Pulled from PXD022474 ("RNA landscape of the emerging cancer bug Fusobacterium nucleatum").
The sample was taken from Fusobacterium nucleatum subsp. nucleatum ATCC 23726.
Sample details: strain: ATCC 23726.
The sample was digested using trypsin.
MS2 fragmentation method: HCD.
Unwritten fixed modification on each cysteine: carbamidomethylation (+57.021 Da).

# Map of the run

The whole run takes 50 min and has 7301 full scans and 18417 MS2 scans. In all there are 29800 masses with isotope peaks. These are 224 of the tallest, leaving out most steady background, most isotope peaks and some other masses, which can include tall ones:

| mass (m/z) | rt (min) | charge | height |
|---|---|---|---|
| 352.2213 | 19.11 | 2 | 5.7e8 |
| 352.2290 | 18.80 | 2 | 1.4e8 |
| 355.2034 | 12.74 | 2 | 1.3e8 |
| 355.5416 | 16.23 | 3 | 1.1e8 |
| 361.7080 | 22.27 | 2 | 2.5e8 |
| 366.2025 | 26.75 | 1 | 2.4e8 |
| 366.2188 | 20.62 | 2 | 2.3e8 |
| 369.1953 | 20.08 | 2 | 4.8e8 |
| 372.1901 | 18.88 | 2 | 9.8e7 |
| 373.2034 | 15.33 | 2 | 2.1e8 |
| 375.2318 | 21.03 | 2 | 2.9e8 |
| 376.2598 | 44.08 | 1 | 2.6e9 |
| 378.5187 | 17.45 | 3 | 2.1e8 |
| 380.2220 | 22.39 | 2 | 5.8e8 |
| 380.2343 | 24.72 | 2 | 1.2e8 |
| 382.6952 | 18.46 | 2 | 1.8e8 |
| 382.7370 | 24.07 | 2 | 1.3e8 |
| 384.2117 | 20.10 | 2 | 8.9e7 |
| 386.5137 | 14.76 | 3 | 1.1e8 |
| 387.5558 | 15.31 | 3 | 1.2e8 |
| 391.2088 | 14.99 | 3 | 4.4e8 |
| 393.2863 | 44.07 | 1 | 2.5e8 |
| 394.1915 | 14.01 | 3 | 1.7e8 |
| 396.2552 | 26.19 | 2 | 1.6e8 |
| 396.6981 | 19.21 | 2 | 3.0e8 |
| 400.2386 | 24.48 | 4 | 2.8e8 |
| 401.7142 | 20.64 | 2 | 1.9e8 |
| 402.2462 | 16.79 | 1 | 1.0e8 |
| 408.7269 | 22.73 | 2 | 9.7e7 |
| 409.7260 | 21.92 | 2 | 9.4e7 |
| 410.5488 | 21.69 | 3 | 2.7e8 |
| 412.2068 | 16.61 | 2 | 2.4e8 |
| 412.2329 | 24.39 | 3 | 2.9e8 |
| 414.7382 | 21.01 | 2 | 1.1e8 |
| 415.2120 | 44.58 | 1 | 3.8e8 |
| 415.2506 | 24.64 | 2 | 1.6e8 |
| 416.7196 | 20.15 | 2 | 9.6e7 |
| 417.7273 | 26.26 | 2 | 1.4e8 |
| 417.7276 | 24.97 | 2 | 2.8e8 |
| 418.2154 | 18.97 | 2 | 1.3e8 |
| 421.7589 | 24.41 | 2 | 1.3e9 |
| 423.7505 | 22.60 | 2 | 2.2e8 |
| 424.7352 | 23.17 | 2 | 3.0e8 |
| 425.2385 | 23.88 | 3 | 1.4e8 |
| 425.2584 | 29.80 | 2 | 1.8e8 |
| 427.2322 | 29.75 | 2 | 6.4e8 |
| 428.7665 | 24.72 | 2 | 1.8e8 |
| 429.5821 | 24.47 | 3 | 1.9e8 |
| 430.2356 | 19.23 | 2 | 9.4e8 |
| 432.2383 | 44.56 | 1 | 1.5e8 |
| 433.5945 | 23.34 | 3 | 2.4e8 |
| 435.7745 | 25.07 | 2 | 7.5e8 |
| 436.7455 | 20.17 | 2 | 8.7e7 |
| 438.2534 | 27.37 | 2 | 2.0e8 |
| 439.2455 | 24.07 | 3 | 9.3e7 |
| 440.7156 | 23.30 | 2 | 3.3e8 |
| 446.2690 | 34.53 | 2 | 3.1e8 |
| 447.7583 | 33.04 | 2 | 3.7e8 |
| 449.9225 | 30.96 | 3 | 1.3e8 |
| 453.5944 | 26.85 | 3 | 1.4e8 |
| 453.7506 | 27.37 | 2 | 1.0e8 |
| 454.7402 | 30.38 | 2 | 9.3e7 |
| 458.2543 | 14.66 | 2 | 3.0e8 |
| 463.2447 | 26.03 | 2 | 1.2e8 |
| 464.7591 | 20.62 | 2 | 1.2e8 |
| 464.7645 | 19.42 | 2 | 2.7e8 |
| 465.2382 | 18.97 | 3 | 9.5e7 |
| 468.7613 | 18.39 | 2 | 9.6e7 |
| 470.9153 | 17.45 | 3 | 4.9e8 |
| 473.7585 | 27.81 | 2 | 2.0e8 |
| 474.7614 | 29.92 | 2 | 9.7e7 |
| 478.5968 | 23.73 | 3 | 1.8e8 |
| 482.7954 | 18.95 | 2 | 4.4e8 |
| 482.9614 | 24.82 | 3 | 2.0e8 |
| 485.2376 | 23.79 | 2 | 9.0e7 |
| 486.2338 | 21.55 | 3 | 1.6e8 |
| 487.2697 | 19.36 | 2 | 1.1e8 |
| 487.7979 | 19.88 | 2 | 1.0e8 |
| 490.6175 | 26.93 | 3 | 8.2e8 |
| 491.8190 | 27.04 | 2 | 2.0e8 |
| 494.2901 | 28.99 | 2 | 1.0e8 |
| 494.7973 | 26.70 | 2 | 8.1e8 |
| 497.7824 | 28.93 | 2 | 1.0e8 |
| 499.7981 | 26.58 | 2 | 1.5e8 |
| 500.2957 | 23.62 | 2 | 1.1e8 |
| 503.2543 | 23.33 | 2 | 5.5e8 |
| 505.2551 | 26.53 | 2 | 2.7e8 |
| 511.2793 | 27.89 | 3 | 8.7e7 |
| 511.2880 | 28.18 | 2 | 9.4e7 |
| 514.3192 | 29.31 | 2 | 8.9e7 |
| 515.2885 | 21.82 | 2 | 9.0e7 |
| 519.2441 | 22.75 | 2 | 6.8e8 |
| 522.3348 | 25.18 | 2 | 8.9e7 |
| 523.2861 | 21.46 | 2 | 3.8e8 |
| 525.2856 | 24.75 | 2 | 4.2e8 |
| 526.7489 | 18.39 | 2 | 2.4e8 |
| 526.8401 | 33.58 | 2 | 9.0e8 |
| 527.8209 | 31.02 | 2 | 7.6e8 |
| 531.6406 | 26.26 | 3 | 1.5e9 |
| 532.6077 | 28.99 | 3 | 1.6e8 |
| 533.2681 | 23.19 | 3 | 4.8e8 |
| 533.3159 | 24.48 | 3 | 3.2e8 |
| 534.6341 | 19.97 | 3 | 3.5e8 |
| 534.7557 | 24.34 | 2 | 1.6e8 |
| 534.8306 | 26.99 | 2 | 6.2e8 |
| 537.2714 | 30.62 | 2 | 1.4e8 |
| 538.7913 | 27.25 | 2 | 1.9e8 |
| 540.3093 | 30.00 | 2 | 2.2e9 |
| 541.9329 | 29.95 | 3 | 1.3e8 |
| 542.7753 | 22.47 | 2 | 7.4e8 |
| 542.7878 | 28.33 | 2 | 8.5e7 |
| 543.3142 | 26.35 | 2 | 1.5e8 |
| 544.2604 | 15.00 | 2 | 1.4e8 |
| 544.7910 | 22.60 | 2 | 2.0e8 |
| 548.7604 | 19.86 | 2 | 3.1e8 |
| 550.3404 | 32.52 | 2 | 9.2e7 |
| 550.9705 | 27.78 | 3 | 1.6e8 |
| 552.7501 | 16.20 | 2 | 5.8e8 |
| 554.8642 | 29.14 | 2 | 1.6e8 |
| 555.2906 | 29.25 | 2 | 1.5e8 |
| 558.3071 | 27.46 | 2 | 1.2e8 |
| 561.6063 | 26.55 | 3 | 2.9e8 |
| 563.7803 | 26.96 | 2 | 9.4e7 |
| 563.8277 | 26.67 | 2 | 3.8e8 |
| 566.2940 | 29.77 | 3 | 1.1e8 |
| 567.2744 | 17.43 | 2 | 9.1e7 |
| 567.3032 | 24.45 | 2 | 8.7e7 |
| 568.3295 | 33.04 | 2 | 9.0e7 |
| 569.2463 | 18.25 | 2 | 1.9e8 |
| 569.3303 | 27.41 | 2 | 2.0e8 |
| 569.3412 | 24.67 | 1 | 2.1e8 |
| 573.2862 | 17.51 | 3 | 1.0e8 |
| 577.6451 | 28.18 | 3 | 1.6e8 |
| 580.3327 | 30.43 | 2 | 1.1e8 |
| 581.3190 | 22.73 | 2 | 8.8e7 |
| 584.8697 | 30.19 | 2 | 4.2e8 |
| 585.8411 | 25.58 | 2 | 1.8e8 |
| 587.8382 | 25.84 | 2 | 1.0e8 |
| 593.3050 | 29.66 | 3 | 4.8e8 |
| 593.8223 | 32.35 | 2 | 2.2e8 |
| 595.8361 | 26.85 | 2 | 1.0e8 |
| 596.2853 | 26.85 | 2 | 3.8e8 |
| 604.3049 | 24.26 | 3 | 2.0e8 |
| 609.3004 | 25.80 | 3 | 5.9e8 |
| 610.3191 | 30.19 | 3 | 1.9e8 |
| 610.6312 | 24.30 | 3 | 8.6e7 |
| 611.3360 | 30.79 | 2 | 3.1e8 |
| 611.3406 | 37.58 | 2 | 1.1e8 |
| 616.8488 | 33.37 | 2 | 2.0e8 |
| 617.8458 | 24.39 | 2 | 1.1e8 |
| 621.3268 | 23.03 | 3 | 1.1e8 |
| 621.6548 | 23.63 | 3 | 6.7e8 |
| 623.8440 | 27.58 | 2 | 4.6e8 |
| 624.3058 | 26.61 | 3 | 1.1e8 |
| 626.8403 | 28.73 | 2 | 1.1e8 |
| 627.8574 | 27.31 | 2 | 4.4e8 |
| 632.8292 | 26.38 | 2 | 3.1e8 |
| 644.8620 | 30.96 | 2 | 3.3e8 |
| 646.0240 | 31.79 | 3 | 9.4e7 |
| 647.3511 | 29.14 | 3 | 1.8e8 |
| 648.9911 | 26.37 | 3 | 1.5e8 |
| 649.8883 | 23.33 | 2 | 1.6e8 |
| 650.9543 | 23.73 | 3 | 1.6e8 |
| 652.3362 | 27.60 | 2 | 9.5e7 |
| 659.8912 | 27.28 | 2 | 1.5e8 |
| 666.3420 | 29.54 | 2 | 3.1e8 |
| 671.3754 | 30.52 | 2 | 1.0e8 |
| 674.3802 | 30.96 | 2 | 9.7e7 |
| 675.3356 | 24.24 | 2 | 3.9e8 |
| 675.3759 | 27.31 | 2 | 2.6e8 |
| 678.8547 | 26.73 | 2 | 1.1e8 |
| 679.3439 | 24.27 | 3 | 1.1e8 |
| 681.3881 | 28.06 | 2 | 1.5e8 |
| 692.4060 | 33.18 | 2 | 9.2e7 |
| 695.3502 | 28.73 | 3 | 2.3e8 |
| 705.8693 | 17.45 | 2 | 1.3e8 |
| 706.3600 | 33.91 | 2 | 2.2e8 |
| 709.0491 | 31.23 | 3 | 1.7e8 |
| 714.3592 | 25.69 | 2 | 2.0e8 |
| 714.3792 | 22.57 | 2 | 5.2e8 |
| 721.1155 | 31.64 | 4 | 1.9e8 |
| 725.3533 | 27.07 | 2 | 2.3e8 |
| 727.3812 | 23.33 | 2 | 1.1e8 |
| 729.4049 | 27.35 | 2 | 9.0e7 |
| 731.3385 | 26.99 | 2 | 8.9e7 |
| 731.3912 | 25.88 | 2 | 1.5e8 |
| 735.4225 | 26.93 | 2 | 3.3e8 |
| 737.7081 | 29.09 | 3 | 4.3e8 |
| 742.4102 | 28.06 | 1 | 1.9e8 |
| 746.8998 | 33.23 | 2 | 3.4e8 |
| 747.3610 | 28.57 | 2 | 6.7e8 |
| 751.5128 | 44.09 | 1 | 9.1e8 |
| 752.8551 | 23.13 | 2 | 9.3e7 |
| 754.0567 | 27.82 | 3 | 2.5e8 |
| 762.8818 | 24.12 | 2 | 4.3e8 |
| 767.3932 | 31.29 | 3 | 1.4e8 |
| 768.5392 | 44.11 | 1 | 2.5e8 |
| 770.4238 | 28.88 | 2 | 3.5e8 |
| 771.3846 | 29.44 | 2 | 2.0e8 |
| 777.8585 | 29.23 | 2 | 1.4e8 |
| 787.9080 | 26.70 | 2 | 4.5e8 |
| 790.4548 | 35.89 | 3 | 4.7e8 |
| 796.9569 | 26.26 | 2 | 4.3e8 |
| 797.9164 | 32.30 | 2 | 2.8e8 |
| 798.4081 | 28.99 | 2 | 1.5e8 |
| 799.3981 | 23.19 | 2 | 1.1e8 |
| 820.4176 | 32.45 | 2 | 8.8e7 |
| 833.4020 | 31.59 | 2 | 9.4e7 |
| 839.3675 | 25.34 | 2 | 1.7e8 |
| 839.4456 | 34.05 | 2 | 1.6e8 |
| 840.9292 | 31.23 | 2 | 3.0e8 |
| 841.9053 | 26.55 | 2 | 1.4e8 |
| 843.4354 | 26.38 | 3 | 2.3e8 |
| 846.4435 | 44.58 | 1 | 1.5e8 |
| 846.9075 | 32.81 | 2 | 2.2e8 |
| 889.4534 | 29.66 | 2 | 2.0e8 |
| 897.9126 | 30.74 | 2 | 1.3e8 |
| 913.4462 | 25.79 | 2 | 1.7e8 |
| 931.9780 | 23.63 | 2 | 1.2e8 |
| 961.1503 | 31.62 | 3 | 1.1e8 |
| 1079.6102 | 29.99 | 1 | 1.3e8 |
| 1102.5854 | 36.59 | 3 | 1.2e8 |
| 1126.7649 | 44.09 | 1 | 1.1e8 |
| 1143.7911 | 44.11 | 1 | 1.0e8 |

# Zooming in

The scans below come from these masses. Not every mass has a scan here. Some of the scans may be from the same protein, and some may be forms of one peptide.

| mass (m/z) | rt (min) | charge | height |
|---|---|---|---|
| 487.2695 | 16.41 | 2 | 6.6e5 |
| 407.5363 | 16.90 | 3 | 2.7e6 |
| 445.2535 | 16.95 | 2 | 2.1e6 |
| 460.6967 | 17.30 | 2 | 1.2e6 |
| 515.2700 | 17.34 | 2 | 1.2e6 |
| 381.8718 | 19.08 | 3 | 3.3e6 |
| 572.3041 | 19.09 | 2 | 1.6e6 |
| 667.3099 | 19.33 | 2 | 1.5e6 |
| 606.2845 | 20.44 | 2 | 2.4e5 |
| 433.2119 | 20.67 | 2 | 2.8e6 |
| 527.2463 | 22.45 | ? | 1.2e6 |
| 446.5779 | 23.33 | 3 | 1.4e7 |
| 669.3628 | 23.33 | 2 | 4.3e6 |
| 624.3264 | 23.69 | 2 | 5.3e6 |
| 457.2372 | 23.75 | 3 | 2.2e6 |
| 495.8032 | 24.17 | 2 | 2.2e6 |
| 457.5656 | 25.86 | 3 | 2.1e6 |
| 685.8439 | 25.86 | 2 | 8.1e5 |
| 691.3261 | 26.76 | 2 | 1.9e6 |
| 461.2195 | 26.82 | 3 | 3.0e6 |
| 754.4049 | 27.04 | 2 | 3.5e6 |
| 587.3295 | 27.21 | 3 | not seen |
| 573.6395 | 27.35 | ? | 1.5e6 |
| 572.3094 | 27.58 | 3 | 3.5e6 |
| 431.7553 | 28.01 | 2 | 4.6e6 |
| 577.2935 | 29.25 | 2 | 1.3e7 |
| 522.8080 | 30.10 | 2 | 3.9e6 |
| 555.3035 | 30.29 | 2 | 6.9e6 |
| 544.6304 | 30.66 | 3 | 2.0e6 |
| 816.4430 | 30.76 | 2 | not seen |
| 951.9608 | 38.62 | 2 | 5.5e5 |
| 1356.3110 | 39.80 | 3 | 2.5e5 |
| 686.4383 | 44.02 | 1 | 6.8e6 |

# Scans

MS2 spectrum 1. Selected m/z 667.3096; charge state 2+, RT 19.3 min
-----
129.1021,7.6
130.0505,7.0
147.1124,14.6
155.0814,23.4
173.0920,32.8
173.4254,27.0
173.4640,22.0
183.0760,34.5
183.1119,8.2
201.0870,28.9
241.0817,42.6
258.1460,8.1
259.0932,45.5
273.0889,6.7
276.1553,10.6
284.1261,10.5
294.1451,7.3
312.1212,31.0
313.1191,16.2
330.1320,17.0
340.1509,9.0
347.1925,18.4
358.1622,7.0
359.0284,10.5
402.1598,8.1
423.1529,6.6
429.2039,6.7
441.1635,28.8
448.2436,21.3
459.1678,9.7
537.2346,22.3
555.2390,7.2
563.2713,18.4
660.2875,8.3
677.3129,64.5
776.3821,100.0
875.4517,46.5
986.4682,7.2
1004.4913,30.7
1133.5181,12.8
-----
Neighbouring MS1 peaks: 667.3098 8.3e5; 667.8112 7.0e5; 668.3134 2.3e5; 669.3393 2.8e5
Shortlist:
  EAEEVVNDTAEK, secure
Explained peaks:
147.1124	y_1
276.1553	y_2
347.1925	y_3
448.2436	y_4
563.2713	y_5
677.3129	y_6
776.3821	y_7
875.4517	y_8
1004.4913	y_9
1133.5181	y_10
201.0870	b_2
330.1320	b_3
459.1678	b_4
129.1021	y_1-H2O
258.1460	y_2-H2O
660.2875	y_6-NH3
986.4682	y_9-H2O
183.0760	b_2-H2O
312.1212	b_3-H2O
441.1635	b_4-H2O
173.0920	a_2
241.0817	int EE-H2O
259.0932	int EE
340.1509	int EEV-H2O
358.1622	int EEV
402.1598	int NDTA

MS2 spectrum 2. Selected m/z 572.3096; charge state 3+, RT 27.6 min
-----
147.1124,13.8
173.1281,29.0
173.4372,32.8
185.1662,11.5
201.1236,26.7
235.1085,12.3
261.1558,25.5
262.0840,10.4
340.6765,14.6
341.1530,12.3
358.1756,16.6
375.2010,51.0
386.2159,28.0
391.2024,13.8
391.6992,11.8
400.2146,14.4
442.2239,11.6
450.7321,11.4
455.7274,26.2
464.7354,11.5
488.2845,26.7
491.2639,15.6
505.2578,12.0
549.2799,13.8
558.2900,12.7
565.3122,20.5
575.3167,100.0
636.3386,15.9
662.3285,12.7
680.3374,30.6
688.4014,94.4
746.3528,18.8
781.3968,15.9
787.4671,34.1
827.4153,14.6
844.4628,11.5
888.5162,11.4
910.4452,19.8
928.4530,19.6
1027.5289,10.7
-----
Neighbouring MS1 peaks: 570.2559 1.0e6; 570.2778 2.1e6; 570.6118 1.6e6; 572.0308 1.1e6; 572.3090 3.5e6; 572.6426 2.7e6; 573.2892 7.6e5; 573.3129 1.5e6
Shortlist:
  HKDLADFTVISINNK, secure
Explained peaks:
147.1124	y_1
261.1558	y_2
375.2010	y_3
488.2845	y_4
575.3167	y_5
688.4014	y_6
787.4671	y_7
888.5162	y_8
565.3122	b_5
680.3374	b_6
340.6765	b_6 2+
827.4153	b_7
928.4530	b_8
464.7354	b_8 2+
1027.5289	b_9
358.1756	y_3-NH3
558.2900	y_5-NH3
662.3285	b_6-H2O
910.4452	b_8-H2O
455.7274	b_8-H2O 2+
505.2578	b_9-H2O 2+
173.1281	int TV-CO
201.1236	int TV

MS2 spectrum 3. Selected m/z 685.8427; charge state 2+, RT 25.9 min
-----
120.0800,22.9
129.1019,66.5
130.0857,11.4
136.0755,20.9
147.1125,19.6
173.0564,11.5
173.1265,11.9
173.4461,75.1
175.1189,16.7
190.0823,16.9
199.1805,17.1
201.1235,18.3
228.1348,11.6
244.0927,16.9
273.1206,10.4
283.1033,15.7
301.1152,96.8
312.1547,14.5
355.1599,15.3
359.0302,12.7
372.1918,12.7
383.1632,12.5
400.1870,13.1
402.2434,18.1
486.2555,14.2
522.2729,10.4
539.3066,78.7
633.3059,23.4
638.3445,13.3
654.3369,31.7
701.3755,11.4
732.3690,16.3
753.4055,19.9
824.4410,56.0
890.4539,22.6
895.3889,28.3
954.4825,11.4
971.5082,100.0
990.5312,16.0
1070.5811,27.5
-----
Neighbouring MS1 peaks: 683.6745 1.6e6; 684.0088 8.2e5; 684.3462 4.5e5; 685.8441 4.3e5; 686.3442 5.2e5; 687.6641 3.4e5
Shortlist:
  N(+0.98)GQVFAVDHGGLR, probable
Explained peaks:
175.1189	y_1
402.2434	y_4
539.3066	y_5
654.3369	y_6
753.4055	y_7
824.4410	y_8
971.5082	y_9
486.2555	y_9 2+
1070.5811	y_10
173.0564	b_2
301.1152	b_3
400.1870	b_4
522.2729	y_5-NH3
954.4825	y_9-NH3
283.1033	b_3-H2O
383.1632	b_4-NH3
273.1206	a_3
372.1918	a_4
228.1348	int QV
120.0800	immonium F

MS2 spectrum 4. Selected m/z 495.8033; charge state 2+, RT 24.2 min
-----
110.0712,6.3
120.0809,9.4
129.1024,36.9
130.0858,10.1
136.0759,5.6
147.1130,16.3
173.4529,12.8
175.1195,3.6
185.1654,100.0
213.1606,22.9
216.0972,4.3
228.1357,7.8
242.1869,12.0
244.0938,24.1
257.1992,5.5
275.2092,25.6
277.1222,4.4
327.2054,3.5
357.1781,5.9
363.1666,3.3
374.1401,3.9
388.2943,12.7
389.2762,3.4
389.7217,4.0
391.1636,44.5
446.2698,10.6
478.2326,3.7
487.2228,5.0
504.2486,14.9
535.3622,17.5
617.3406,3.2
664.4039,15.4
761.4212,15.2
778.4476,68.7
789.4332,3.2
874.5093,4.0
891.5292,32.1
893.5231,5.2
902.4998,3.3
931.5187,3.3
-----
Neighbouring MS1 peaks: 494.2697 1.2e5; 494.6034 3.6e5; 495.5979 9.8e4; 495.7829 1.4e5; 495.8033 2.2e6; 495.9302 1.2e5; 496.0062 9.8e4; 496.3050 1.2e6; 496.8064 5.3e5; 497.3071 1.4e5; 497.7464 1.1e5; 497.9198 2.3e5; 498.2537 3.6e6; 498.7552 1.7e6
Shortlist:
  VLNEFLKK, secure
Explained peaks:
147.1130	y_1
275.2092	y_2
388.2943	y_3
535.3622	y_4
664.4039	y_5
778.4476	y_6
891.5292	y_7
446.2698	y_7 2+
213.1606	b_2
327.2054	b_3
129.1024	y_1-H2O
130.0858	y_1-NH3
257.1992	y_2-H2O
761.4212	y_6-NH3
874.5093	y_7-NH3
185.1654	a_2
216.0972	int NE-CO
228.1357	int LN
242.1869	int LK
244.0938	int NE
357.1781	int LNE
391.1636	int NEF
504.2486	int LNEF
120.0809	immonium F

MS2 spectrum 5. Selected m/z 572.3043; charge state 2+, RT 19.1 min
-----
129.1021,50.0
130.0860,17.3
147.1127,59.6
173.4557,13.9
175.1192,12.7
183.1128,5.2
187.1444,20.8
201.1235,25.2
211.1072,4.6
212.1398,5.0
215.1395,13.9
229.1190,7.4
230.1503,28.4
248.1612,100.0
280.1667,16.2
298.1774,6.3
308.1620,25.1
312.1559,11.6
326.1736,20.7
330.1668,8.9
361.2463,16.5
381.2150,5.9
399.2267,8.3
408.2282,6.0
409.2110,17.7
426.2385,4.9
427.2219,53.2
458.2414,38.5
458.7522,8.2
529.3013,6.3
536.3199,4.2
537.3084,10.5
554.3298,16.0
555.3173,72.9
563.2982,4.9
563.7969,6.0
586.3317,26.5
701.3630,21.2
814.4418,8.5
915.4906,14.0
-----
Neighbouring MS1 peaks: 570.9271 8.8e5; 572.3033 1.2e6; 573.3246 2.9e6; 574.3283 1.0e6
Shortlist:
  EVTLDKPADR, secure
Explained peaks:
175.1192	y_1
458.2414	y_4
586.3317	y_5
701.3630	y_6
814.4418	y_7
915.4906	y_8
229.1190	b_2
330.1668	b_3
211.1072	b_2-H2O
312.1559	b_3-H2O
201.1235	a_2
563.2982	p-H2O 2+
563.7969	p-NH3 2+

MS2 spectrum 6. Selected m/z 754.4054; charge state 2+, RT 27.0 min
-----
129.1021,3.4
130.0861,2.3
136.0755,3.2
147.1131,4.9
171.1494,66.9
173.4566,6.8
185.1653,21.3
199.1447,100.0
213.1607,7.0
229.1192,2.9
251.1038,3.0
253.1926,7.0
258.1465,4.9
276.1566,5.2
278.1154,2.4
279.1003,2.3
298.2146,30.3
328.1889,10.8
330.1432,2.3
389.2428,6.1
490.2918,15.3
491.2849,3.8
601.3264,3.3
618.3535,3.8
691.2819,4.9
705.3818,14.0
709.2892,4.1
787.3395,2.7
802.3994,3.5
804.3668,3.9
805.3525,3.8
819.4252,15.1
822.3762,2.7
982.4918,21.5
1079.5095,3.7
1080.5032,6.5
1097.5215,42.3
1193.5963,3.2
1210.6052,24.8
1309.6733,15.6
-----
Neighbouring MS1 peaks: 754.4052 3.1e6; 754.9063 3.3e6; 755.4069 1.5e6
Shortlist:
  VVVIDYNSQTLEK, secure
Explained peaks:
147.1131	y_1
276.1566	y_2
389.2428	y_3
490.2918	y_4
618.3535	y_5
705.3818	y_6
819.4252	y_7
982.4918	y_8
1097.5215	y_9
1210.6052	y_10
1309.6733	y_11
199.1447	b_2
298.2146	b_3
129.1021	y_1-H2O
130.0861	y_1-NH3
258.1465	y_2-H2O
601.3264	y_5-NH3
802.3994	y_7-NH3
1079.5095	y_9-H2O
1080.5032	y_9-NH3
171.1494	a_2
185.1653	int VI-CO
213.1607	int VI
229.1192	int ID
251.1038	int DY-CO
278.1154	int YN
279.1003	int DY
328.1889	int VID
330.1432	int NSQ
136.0755	immonium Y

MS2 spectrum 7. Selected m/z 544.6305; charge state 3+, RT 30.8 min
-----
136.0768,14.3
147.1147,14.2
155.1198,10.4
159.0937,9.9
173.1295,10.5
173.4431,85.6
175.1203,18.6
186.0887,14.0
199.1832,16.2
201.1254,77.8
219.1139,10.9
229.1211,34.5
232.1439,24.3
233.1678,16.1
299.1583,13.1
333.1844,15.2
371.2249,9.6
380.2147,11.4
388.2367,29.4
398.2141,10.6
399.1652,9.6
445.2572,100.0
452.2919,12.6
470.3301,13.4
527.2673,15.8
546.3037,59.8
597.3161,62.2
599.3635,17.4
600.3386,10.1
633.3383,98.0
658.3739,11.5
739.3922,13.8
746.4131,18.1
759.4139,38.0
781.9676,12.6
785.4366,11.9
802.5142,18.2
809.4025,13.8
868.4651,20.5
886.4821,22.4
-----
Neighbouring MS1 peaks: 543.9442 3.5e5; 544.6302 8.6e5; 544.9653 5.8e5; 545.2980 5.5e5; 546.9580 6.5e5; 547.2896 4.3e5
Shortlist:
  DIIKEWTLSTGGVGR, secure
Explained peaks:
175.1203	y_1
232.1439	y_2
388.2367	y_4
445.2572	y_5
546.3037	y_6
633.3383	y_7
746.4131	y_8
229.1211	b_2
785.4366	b_6
886.4821	b_7
452.2919	b_4-H2O
868.4651	b_7-H2O
201.1254	a_2
159.0937	immonium W

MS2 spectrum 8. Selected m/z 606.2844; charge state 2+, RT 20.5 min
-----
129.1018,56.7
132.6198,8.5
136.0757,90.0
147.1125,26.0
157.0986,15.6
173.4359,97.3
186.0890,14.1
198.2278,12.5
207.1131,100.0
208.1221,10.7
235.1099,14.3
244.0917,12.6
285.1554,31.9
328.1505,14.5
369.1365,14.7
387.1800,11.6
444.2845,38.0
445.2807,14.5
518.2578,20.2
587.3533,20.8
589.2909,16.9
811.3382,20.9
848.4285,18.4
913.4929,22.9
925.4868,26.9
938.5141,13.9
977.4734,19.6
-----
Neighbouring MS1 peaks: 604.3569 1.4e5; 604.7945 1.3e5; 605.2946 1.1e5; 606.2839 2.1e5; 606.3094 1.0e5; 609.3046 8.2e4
Shortlist:
  AYEEQM(+15.99)PSIK, favoured
Explained peaks:
147.1125	y_1
444.2845	y_4
848.4285	y_7
977.4734	y_8
235.1099	b_2
129.1018	y_1-H2O
207.1131	a_2
136.0757	immonium Y

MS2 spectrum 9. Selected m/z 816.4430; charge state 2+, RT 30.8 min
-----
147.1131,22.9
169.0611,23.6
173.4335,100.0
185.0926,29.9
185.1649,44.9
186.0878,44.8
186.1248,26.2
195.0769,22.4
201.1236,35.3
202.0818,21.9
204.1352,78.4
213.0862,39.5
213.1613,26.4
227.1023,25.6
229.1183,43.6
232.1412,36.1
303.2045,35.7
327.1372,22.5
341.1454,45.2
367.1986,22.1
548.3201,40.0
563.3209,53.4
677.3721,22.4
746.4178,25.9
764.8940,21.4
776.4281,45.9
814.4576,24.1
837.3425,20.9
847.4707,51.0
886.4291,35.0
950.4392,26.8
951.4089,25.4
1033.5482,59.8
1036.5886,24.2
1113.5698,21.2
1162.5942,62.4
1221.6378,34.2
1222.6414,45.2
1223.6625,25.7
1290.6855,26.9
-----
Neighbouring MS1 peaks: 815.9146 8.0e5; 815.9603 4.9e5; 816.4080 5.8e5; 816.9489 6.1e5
The same neutral mass as scan 7, at another charge and at about the same time. Recurring here: scan 7's b_2, y_2 and y_8.
Shortlist:
  DIIKEWTLSTGGVGR, secure
Explained peaks:
232.1412	y_2
746.4178	y_8
847.4707	y_9
1033.5482	y_10
1162.5942	y_11
1290.6855	y_12
229.1183	b_2
201.1236	a_2

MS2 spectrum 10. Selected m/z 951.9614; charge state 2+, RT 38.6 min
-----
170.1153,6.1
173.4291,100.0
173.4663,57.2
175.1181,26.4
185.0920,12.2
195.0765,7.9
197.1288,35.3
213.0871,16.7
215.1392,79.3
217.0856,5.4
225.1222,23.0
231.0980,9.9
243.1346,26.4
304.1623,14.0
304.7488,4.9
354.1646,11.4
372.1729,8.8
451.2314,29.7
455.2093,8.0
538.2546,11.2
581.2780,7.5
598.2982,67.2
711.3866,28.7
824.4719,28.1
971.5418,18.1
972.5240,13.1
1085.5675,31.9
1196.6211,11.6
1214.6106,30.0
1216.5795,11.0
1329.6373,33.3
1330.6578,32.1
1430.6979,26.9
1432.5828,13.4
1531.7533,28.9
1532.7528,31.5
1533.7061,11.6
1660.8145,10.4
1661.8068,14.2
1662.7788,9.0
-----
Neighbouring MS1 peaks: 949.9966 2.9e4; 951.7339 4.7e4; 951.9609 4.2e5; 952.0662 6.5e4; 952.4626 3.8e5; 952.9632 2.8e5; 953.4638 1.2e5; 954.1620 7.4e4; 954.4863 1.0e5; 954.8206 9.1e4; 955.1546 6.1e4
Shortlist:
  EIETTDENFLIFFER, secure
Explained peaks:
175.1181	y_1
304.1623	y_2
451.2314	y_3
598.2982	y_4
711.3866	y_5
824.4719	y_6
971.5418	y_7
1085.5675	y_8
1214.6106	y_9
1329.6373	y_10
1430.6979	y_11
1531.7533	y_12
1660.8145	y_13
243.1346	b_2
372.1729	b_3
581.2780	y_4-NH3
1196.6211	y_9-H2O
225.1222	b_2-H2O
354.1646	b_3-H2O
455.2093	b_4-H2O
215.1392	a_2
213.0871	int ET-H2O
231.0980	int ET
1532.7528	y_12 iso1
1661.8068	y_13 iso1

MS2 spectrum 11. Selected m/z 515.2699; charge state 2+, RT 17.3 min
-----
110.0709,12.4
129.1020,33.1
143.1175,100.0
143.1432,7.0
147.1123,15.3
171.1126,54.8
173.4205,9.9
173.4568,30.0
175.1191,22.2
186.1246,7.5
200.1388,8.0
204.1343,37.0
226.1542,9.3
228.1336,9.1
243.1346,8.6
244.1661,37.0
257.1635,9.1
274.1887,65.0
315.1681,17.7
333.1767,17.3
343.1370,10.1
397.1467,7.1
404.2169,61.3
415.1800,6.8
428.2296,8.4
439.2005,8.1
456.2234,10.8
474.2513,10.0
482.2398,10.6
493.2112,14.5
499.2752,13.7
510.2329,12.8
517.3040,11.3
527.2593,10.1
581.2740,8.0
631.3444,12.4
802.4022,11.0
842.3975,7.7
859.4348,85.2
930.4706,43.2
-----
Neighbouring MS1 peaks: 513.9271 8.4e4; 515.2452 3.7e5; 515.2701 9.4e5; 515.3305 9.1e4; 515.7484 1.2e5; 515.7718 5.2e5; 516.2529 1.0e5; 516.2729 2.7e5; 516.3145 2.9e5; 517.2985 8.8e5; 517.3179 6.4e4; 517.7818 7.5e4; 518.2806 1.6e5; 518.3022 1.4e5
Shortlist:
  VAGGNNIAEGK, secure
Explained peaks:
147.1123	y_1
204.1343	y_2
333.1767	y_3
404.2169	y_4
517.3040	y_5
631.3444	y_6
802.4022	y_8
859.4348	y_9
930.4706	y_10
171.1126	b_2
228.1336	b_3
129.1020	y_1-H2O
186.1246	y_2-H2O
315.1681	y_3-H2O
842.3975	y_9-NH3
143.1175	a_2
200.1388	a_3
343.1370	int GGNN

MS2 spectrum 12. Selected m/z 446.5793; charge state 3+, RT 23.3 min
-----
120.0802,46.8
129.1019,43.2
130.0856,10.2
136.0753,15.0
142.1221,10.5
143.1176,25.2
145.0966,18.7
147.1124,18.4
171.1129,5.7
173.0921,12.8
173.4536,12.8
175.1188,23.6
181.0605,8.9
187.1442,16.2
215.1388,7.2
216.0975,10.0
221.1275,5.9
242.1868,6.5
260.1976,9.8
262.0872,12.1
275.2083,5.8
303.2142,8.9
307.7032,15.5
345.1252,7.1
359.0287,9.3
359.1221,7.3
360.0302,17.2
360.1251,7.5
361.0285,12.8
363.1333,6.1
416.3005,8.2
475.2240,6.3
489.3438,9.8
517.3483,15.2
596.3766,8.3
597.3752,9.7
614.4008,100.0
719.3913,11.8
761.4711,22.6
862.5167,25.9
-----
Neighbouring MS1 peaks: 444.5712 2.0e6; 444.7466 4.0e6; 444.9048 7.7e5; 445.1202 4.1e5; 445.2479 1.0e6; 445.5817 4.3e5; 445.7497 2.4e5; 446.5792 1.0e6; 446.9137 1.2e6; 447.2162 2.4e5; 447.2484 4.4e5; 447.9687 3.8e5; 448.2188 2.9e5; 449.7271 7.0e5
Shortlist:
  ITNM(+15.99)TFPTIKR, secure
Explained peaks:
175.1188	y_1
303.2142	y_2
416.3005	y_3
517.3483	y_4
614.4008	y_5
307.7032	y_5 2+
761.4711	y_6
862.5167	y_7
215.1388	b_2
597.3752	y_5-NH3
187.1442	a_2
216.0975	int TN
242.1868	int IK
262.0872	int NM(+15.99)
345.1252	int TNM(+15.99)-H2O
363.1333	int TNM(+15.99)
120.0802	immonium F

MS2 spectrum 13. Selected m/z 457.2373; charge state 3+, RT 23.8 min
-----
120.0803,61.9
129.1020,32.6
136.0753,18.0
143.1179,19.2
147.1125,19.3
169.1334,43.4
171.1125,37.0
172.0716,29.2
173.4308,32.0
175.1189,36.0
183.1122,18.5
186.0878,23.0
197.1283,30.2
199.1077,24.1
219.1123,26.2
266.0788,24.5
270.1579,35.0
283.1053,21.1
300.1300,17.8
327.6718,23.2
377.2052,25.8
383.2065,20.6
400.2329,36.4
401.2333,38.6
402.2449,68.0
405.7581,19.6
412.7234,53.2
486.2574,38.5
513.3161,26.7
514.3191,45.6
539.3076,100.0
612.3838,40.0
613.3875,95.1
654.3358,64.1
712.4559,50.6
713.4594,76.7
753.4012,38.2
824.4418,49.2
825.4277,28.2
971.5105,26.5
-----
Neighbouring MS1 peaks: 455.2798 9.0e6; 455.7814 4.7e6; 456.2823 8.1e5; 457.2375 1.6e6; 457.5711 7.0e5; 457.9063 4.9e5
Against scan 3, this peptide measures about 0.98 Da lighter. Recurring here: scan 3's y_1, y_4, y_5, y_6, y_7, y_8, y_9 and y_9 2+. Moved by the same mass: that scan's b_2 to 172.0716, b_3 to 300.1300.
Shortlist:
  NGQVFAVDHGGLR, secure
Explained peaks:
175.1189	y_1
402.2449	y_4
539.3076	y_5
270.1579	y_5 2+
654.3358	y_6
327.6718	y_6 2+
753.4012	y_7
377.2052	y_7 2+
824.4418	y_8
412.7234	y_8 2+
971.5105	y_9
486.2574	y_9 2+
172.0716	b_2
300.1300	b_3
283.1053	b_3-NH3
143.1179	int AV-CO
171.1125	int AV
186.0878	int GQ
219.1123	int FA
120.0803	immonium F

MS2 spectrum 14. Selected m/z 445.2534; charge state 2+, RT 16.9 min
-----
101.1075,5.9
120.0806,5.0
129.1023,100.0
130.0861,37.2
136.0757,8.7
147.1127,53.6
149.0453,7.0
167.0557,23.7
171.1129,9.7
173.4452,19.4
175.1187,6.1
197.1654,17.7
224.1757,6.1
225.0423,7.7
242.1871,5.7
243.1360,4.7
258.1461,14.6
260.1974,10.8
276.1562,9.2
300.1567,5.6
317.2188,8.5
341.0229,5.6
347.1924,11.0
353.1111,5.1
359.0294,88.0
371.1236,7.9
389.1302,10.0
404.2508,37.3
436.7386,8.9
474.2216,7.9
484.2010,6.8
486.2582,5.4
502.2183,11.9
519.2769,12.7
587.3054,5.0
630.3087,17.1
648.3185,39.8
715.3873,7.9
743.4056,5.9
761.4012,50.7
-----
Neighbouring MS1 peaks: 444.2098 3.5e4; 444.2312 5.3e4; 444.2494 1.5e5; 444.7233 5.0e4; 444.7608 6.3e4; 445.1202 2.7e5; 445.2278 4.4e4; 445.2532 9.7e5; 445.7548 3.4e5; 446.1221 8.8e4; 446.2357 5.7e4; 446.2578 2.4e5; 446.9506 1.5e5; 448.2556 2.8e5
Shortlist:
  KLEDSGIK, secure
Explained peaks:
147.1127	y_1
260.1974	y_2
317.2188	y_3
404.2508	y_4
519.2769	y_5
648.3185	y_6
761.4012	y_7
242.1871	b_2
486.2582	b_4
630.3087	b_6
129.1023	y_1-H2O
130.0861	y_1-NH3
224.1757	b_2-H2O
101.1075	a_1
436.7386	p-NH3 2+
171.1129	int GI
243.1360	int LE
258.1461	int SGI
389.1302	int EDSG

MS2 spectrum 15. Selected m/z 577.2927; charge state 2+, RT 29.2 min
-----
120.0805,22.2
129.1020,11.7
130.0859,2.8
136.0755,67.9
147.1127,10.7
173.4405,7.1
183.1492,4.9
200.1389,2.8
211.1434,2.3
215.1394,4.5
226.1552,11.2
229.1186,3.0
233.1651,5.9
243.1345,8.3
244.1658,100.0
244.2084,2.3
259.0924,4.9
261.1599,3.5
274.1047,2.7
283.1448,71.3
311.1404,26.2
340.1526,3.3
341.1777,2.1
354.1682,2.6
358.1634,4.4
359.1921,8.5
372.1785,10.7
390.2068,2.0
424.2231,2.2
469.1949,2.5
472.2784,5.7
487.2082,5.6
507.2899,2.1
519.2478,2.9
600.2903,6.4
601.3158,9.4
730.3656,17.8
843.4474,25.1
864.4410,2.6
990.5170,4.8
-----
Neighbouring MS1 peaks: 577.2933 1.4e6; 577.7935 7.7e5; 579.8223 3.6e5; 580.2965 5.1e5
Shortlist:
  YFIEEIDPK, secure
Explained peaks:
147.1127	y_1
244.1658	y_2
359.1921	y_3
472.2784	y_4
601.3158	y_5
730.3656	y_6
843.4474	y_7
990.5170	y_8
311.1404	b_2
424.2231	b_3
129.1020	y_1-H2O
130.0859	y_1-NH3
226.1552	y_2-H2O
341.1777	y_3-H2O
283.1448	a_2
215.1394	int IE-CO
229.1186	int ID
233.1651	int FI-CO
243.1345	int IE
259.0924	int EE
261.1599	int FI
340.1526	int EID-H2O
354.1682	int IEE-H2O
358.1634	int EID
372.1785	int IEE
519.2478	int FIEE
120.0805	immonium F
136.0755	immonium Y

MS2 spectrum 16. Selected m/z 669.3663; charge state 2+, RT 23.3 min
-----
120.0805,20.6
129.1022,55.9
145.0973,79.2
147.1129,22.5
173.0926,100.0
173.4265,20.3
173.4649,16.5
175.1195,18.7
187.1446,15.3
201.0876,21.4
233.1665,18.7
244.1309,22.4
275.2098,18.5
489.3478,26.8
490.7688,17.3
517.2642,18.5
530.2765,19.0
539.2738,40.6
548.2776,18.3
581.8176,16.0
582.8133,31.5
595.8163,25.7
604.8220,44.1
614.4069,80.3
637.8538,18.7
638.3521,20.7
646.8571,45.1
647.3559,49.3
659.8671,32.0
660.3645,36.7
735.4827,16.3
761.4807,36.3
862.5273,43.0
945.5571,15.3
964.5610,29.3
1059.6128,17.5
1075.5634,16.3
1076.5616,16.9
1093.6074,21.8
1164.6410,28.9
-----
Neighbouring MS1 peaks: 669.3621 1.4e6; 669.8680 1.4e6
The same neutral mass as scan 12, at another charge and at about the same time. Recurring here: that scan's y_1, y_5, y_6 and y_7.
Shortlist:
  ITNM(+15.99)TFPTIKR, probable
  TAAENDFVTLKK selected as M+1, outside chance
The fragments do not clearly separate these candidates.
Explained peaks for the leading candidate:
175.1195	y_1
614.4069	y_5
761.4807	y_6
862.5273	y_7
945.5571	y_8-CH4SO
187.1446	a_2
660.3645	p-H2O 2+
120.0805	immonium F

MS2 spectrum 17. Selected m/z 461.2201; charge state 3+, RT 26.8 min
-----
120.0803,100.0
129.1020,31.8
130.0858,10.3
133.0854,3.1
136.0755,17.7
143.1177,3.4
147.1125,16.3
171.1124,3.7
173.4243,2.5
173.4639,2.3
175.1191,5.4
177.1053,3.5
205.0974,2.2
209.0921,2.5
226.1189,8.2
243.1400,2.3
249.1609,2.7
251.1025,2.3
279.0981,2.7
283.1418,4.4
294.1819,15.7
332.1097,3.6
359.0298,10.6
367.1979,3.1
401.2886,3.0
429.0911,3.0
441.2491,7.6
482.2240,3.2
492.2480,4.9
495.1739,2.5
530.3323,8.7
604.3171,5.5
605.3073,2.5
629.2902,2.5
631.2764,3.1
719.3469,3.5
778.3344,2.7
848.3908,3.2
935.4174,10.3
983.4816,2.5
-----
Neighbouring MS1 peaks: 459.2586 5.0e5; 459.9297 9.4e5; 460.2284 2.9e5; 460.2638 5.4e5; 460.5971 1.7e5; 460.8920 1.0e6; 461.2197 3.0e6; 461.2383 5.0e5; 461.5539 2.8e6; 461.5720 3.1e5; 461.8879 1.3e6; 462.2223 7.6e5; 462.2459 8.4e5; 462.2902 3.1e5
Shortlist:
  FGNKSEDYFFK, secure
Explained peaks:
147.1125	y_1
294.1819	y_2
441.2491	y_3
604.3171	y_4
719.3469	y_5
848.3908	y_6
935.4174	y_7
205.0974	b_2
778.3344	b_7
129.1020	y_1-H2O
130.0858	y_1-NH3
177.1053	a_2
251.1025	int DY-CO
279.0981	int DY
332.1097	int SED
495.1739	int SEDY
120.0803	immonium F
136.0755	immonium Y

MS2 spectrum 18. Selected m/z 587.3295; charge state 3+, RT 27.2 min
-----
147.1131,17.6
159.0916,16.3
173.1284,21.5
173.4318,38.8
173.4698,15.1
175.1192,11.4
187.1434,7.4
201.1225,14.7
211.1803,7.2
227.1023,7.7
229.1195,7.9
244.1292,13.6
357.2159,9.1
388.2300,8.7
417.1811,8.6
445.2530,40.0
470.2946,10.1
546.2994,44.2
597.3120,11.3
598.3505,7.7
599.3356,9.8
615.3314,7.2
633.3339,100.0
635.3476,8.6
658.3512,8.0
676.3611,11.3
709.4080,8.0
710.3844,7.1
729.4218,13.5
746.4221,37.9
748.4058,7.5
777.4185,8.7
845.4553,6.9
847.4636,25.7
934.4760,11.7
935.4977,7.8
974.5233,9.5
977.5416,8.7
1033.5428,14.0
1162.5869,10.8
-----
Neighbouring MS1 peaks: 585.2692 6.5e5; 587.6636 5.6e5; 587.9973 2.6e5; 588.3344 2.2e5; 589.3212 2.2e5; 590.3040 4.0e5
Against scan 9, the neutral mass is about 128.10 Da heavier. The peaks in common include that scan's y_8, y_9, y_10 and y_11. Shifted by that mass: that scan's b_2 to 357.2159 (b_3 here).
Shortlist:
  KDIIKEWTLSTGGVGR, secure
Explained peaks:
175.1192	y_1
388.2300	y_4
445.2530	y_5
546.2994	y_6
633.3339	y_7
746.4221	y_8
847.4636	y_9
1033.5428	y_10
1162.5869	y_11
244.1292	b_2
357.2159	b_3
470.2946	b_4
227.1023	b_2-NH3
599.3356	b_10-NH3 2+
173.1284	int LS-CO
201.1225	int LS
229.1195	int DI
159.0916	immonium W

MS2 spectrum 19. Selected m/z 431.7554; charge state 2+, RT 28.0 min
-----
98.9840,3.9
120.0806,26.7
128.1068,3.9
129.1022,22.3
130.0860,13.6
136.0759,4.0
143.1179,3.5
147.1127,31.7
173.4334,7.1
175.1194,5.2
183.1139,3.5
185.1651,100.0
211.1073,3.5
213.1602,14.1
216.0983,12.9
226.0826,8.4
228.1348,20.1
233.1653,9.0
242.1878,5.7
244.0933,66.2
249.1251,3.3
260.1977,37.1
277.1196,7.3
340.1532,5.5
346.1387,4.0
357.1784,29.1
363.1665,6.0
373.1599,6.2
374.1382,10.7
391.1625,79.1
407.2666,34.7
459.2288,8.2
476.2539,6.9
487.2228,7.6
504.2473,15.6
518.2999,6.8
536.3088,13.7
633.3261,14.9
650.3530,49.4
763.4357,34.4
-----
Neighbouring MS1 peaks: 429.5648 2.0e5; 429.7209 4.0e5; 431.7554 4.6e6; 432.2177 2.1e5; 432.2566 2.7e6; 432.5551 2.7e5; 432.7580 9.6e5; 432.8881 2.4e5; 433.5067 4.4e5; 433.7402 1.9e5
Compared with scan 4, the neutral mass is about 128.10 Da lighter. Recurring here: scan 4's b_2 and y_1. Shifted by that mass: that scan's y_3 to 260.1977 (y_2 here), y_4 to 407.2666 (y_3 here), y_5 to 536.3088 (y_4 here), y_6 to 650.3530 (y_5 here), y_7 to 763.4357 (y_6 here).
Shortlist:
  VLNEFLK, secure
Explained peaks:
147.1127	y_1
260.1977	y_2
407.2666	y_3
536.3088	y_4
650.3530	y_5
763.4357	y_6
213.1602	b_2
129.1022	y_1-H2O
130.0860	y_1-NH3
242.1878	y_2-H2O
518.2999	y_4-H2O
633.3261	y_5-NH3
185.1651	a_2
216.0983	int NE-CO
226.0826	int NE-H2O
228.1348	int LN
244.0933	int NE
249.1251	int EF-CO
277.1196	int EF
357.1784	int LNE
391.1625	int NEF
504.2473	int LNEF
120.0806	immonium F

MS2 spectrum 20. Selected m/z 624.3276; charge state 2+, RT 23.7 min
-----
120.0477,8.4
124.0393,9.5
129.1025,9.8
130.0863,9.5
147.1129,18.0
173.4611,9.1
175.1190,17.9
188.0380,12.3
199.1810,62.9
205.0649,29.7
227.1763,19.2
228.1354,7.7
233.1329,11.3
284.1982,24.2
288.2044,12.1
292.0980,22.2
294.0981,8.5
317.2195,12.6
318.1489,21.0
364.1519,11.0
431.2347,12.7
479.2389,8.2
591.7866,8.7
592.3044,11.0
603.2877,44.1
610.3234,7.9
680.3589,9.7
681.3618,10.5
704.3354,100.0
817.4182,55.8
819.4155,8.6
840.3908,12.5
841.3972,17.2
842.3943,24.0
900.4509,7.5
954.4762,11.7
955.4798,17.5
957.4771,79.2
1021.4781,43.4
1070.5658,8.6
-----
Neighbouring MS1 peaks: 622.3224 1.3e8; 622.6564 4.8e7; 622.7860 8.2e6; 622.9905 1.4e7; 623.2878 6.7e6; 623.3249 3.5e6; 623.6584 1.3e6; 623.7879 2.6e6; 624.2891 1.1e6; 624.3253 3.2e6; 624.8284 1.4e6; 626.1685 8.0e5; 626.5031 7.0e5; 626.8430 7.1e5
Shortlist:
  ILGM(+15.99)ITGNQER, secure
Explained peaks:
175.1190	y_1
603.2877	y_5
704.3354	y_6
817.4182	y_7
1021.4781	y_9
227.1763	b_2
284.1982	b_3
431.2347	b_4
957.4771	y_9-CH4SO
1070.5658	y_10-CH4SO
199.1810	a_2
205.0649	int GM(+15.99)
318.1489	int LGM(+15.99)

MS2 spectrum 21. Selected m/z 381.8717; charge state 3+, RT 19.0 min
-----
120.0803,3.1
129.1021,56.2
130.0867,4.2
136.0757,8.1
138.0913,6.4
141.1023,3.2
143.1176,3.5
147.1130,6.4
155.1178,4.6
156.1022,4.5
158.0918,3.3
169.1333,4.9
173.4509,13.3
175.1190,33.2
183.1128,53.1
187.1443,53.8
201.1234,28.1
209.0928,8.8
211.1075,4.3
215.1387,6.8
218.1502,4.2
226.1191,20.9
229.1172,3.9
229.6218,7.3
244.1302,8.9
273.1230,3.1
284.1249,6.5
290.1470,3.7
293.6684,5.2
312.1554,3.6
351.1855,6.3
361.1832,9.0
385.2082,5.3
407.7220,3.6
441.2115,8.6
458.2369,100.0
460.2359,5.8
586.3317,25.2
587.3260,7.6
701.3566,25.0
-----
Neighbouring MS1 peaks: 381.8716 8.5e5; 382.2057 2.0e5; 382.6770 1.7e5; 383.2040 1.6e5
Same neutral mass as scan 5, at another charge and at about the same time. Shared peaks include scan 5's b_2, y_1, y_4, y_5 and y_6.
Shortlist:
  EVTLDKPADR, secure
Explained peaks:
175.1190	y_1
290.1470	y_2
361.1832	y_3
458.2369	y_4
229.6218	y_4 2+
586.3317	y_5
293.6684	y_5 2+
701.3566	y_6
351.1855	y_6 2+
407.7220	y_7 2+
229.1172	b_2
158.0918	y_1-NH3
273.1230	y_2-NH3
441.2115	y_4-NH3
211.1075	b_2-H2O
312.1554	b_3-H2O
201.1234	a_2
187.1443	int TL-CO
215.1387	int TL
244.1302	int DK
284.1249	int PAD

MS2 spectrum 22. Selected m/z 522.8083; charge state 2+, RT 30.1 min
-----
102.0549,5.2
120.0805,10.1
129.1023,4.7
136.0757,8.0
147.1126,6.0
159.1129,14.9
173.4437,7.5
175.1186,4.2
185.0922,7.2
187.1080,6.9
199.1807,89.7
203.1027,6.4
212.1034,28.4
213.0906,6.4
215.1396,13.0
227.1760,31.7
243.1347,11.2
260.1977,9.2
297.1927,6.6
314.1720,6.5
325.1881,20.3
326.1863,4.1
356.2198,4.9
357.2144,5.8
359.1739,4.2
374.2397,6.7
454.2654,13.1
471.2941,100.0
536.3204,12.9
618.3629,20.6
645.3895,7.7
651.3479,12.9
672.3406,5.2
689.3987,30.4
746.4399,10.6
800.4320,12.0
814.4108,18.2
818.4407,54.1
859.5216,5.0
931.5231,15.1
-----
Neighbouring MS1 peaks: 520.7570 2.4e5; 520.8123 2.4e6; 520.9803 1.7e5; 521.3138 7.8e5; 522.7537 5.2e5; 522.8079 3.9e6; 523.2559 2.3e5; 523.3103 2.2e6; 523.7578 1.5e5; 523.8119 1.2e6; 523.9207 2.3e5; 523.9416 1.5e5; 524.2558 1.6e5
Shortlist:
  ILEAFPNIK, secure
Explained peaks:
147.1126	y_1
260.1977	y_2
374.2397	y_3
471.2941	y_4
618.3629	y_5
689.3987	y_6
818.4407	y_7
931.5231	y_8
227.1760	b_2
356.2198	b_3
129.1023	y_1-H2O
357.2144	y_3-NH3
454.2654	y_4-NH3
800.4320	y_7-H2O
199.1807	a_2
212.1034	int PN
215.1396	int LE-CO
243.1347	int LE
314.1720	int LEA
325.1881	int PNI
359.1739	int FPN
102.0549	immonium E
120.0805	immonium F

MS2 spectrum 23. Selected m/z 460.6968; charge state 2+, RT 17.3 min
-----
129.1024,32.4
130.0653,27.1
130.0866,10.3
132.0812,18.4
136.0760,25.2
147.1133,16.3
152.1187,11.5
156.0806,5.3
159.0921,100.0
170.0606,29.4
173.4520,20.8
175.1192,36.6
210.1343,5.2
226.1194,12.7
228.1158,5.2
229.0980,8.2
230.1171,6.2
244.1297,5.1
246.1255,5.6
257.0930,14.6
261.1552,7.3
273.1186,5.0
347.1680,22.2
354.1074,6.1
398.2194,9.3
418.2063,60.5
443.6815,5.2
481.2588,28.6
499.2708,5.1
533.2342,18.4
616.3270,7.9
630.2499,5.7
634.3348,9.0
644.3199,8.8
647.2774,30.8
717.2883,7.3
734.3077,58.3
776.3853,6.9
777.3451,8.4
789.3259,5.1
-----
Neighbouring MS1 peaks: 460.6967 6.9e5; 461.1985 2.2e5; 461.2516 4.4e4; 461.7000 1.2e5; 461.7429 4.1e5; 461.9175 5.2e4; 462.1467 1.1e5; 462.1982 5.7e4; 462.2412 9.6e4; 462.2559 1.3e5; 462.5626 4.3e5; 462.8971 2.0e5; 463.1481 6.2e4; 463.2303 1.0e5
Shortlist:
  WSNDAGDR, secure
Explained peaks:
175.1192	y_1
347.1680	y_3
418.2063	y_4
533.2342	y_5
647.2774	y_6
734.3077	y_7
273.1186	y_2-NH3
630.2499	y_6-NH3
717.2883	y_7-NH3
246.1255	a_2
159.0921	immonium W

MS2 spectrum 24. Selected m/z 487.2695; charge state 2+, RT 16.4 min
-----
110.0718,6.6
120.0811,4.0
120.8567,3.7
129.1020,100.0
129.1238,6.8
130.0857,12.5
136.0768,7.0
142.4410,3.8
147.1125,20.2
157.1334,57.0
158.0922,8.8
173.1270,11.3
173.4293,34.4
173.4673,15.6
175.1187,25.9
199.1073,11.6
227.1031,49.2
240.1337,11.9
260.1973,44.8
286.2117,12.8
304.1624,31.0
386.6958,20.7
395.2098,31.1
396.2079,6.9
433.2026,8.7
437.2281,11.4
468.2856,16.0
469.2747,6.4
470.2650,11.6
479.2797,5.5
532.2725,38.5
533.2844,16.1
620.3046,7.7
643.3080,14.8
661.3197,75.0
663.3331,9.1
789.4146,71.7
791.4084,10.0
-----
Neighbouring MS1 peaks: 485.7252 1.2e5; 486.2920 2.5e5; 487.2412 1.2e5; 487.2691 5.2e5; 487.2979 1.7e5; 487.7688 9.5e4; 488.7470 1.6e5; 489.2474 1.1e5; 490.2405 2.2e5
Shortlist:
  AIKEVEER, secure
Explained peaks:
175.1187	y_1
304.1624	y_2
433.2026	y_3
532.2725	y_4
661.3197	y_5
789.4146	y_6
395.2098	y_6 2+
158.0922	y_1-NH3
643.3080	y_5-H2O
386.6958	y_6-NH3 2+
157.1334	a_2

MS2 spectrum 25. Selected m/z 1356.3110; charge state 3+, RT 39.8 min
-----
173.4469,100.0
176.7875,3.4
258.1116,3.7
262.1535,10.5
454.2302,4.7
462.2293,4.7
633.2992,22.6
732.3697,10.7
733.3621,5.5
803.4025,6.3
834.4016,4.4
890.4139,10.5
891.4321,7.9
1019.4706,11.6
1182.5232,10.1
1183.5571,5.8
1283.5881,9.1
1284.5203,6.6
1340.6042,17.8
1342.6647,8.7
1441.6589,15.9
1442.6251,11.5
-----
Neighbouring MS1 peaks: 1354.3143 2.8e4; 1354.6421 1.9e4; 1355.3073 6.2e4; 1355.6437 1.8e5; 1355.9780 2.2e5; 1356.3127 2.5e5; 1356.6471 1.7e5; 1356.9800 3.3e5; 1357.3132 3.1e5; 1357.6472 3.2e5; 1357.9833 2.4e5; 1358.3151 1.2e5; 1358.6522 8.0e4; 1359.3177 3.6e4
Shortlist: unknown

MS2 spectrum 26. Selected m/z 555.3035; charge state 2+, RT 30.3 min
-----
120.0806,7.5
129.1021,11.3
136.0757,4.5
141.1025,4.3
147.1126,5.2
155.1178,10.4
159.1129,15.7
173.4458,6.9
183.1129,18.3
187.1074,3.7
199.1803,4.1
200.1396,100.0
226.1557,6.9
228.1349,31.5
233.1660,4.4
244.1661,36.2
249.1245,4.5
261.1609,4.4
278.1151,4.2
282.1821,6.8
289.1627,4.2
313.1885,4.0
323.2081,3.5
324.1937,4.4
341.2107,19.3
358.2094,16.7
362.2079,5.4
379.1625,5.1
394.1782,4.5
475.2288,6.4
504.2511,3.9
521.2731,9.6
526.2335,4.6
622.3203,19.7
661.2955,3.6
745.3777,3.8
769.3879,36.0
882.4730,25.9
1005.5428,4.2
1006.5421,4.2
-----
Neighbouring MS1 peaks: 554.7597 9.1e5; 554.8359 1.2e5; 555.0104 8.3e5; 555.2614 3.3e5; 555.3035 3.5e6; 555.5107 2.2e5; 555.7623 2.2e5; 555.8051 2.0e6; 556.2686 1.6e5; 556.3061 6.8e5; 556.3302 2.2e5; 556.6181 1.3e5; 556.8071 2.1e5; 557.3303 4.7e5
Shortlist:
  NLLFTYNPK, secure
Explained peaks:
147.1126	y_1
244.1661	y_2
358.2094	y_3
521.2731	y_4
622.3203	y_5
769.3879	y_6
882.4730	y_7
228.1349	b_2
129.1021	y_1-H2O
226.1557	y_2-H2O
504.2511	y_4-NH3
323.2081	b_3-H2O
324.1937	b_3-NH3
200.1396	a_2
233.1660	int LF-CO
249.1245	int FT
261.1609	int LF
278.1151	int YN
362.2079	int LFT
379.1625	int TYN
526.2335	int FTYN
120.0806	immonium F
136.0757	immonium Y

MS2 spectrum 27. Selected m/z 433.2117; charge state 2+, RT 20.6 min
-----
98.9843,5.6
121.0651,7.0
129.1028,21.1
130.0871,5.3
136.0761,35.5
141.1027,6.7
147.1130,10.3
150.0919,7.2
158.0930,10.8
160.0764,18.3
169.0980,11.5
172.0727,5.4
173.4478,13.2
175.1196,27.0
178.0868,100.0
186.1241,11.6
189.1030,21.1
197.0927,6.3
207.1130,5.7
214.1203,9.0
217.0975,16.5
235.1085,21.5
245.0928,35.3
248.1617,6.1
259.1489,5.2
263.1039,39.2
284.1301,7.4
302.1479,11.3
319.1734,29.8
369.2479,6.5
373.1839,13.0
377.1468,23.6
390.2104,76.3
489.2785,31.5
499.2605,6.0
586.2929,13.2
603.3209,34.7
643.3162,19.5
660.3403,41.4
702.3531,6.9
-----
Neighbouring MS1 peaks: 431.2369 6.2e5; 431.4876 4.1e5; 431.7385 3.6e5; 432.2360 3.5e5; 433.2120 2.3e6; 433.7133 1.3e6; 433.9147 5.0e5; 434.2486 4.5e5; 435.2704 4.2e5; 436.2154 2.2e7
Shortlist: unidentified

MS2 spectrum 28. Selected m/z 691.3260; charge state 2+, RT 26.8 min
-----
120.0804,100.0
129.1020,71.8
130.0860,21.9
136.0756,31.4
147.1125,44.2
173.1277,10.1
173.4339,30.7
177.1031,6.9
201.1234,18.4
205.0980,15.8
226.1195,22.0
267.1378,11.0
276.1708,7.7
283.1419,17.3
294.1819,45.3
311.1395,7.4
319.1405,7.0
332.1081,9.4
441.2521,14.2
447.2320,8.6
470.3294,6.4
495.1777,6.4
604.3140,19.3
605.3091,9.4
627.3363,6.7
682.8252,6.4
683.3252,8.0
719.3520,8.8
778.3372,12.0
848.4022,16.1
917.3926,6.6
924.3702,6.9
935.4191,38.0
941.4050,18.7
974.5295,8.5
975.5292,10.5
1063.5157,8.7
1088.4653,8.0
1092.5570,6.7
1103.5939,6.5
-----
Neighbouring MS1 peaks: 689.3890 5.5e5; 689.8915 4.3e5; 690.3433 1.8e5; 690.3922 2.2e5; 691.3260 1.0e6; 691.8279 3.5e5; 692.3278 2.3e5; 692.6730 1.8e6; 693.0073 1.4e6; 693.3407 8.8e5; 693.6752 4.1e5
Same neutral mass as scan 17, in a different charge state and at about the same time. The peaks in common include that scan's b_2, b_7, y_1, y_2, y_3, y_4, y_5 and y_7.
Shortlist:
  FGNKSEDYFFK, secure
Explained peaks:
147.1125	y_1
294.1819	y_2
441.2521	y_3
604.3140	y_4
719.3520	y_5
935.4191	y_7
1063.5157	y_8
205.0980	b_2
319.1405	b_3
447.2320	b_4
778.3372	b_7
941.4050	b_8
1088.4653	b_9
129.1020	y_1-H2O
130.0860	y_1-NH3
276.1708	y_2-H2O
917.3926	y_7-H2O
924.3702	b_8-NH3
177.1031	a_2
311.1395	int YF
332.1081	int SED
120.0804	immonium F
136.0756	immonium Y

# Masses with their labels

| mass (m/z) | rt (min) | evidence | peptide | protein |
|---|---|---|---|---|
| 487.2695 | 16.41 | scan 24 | AIKEVEER | Periplasmic binding protein (D5RDH3) |
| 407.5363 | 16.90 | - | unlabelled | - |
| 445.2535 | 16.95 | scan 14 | KLEDSGIK | Periplasmic binding protein (D5RDH3) |
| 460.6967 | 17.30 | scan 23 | WSNDAGDR | Periplasmic binding protein (D5RDH3) |
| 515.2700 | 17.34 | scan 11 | VAGGNNIAEGK | Periplasmic binding protein (D5RDH3) |
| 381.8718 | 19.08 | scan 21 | EVTLDKPADR | Periplasmic binding protein (D5RDH3) |
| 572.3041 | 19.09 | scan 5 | EVTLDKPADR | Periplasmic binding protein (D5RDH3) |
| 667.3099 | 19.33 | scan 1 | EAEEVVNDTAEK | Periplasmic binding protein (D5RDH3) |
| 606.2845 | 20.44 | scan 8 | AYEEQM(+15.99)PSIK (uncertain) | Periplasmic binding protein (D5RDH3), if the peptide is right |
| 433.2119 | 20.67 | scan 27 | unlabelled | - |
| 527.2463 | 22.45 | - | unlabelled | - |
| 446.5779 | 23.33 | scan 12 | ITNM(+15.99)TFPTIKR | xylR |
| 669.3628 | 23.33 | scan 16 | ITNM(+15.99)TFPTIKR | xylR |
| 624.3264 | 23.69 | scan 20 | ILGM(+15.99)ITGNQER | Periplasmic binding protein (D5RDH3) |
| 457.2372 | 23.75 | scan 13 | NGQVFAVDHGGLR | Periplasmic binding protein (D5RDH3) |
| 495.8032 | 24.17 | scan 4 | VLNEFLKK | xylR |
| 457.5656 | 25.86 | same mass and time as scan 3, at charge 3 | N(+0.98)GQVFAVDHGGLR | Periplasmic binding protein (D5RDH3) |
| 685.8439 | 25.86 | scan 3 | N(+0.98)GQVFAVDHGGLR | Periplasmic binding protein (D5RDH3) |
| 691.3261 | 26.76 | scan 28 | FGNKSEDYFFK | xylR |
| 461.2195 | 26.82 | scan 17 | FGNKSEDYFFK | xylR |
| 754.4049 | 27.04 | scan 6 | VVVIDYNSQTLEK | Periplasmic binding protein (D5RDH3) |
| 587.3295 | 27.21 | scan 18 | KDIIKEWTLSTGGVGR | xylR |
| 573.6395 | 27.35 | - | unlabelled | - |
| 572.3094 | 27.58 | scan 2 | HKDLADFTVISINNK | xylR |
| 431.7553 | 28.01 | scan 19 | VLNEFLK | xylR |
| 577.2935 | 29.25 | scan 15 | YFIEEIDPK | xylR |
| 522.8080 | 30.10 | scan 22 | ILEAFPNIK | xylR |
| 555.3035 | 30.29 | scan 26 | NLLFTYNPK | xylR |
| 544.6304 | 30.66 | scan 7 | DIIKEWTLSTGGVGR | xylR |
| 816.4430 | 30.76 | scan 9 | DIIKEWTLSTGGVGR | xylR |
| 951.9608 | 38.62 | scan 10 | EIETTDENFLIFFER | xylR |
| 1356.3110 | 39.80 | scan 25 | unlabelled | - |
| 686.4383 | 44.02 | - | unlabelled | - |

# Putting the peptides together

- Scans 1, 3, 5, 6, 11, 13, 14, 20, 21, 23 and 24: 9 peptides of Periplasmic binding protein (HMPREF0397_1258, D5RDH3). These scans cover residues 28-39, 49-58, 147-167, 174-184, 195-202, 239-249, 276-283 and 316-328 of its 380 residues. Scan 8 may belong here too.
- Scans 2, 4, 7, 9, 10, 12, 15, 16, 17, 18, 19, 22, 26 and 28: 11 peptides of ROK family protein (xylR, D5RDU4). These scans cover residues 77-110, 150-164, 168-176, 242-256, 265-275, 305-313 and 347-355 of its 416 residues.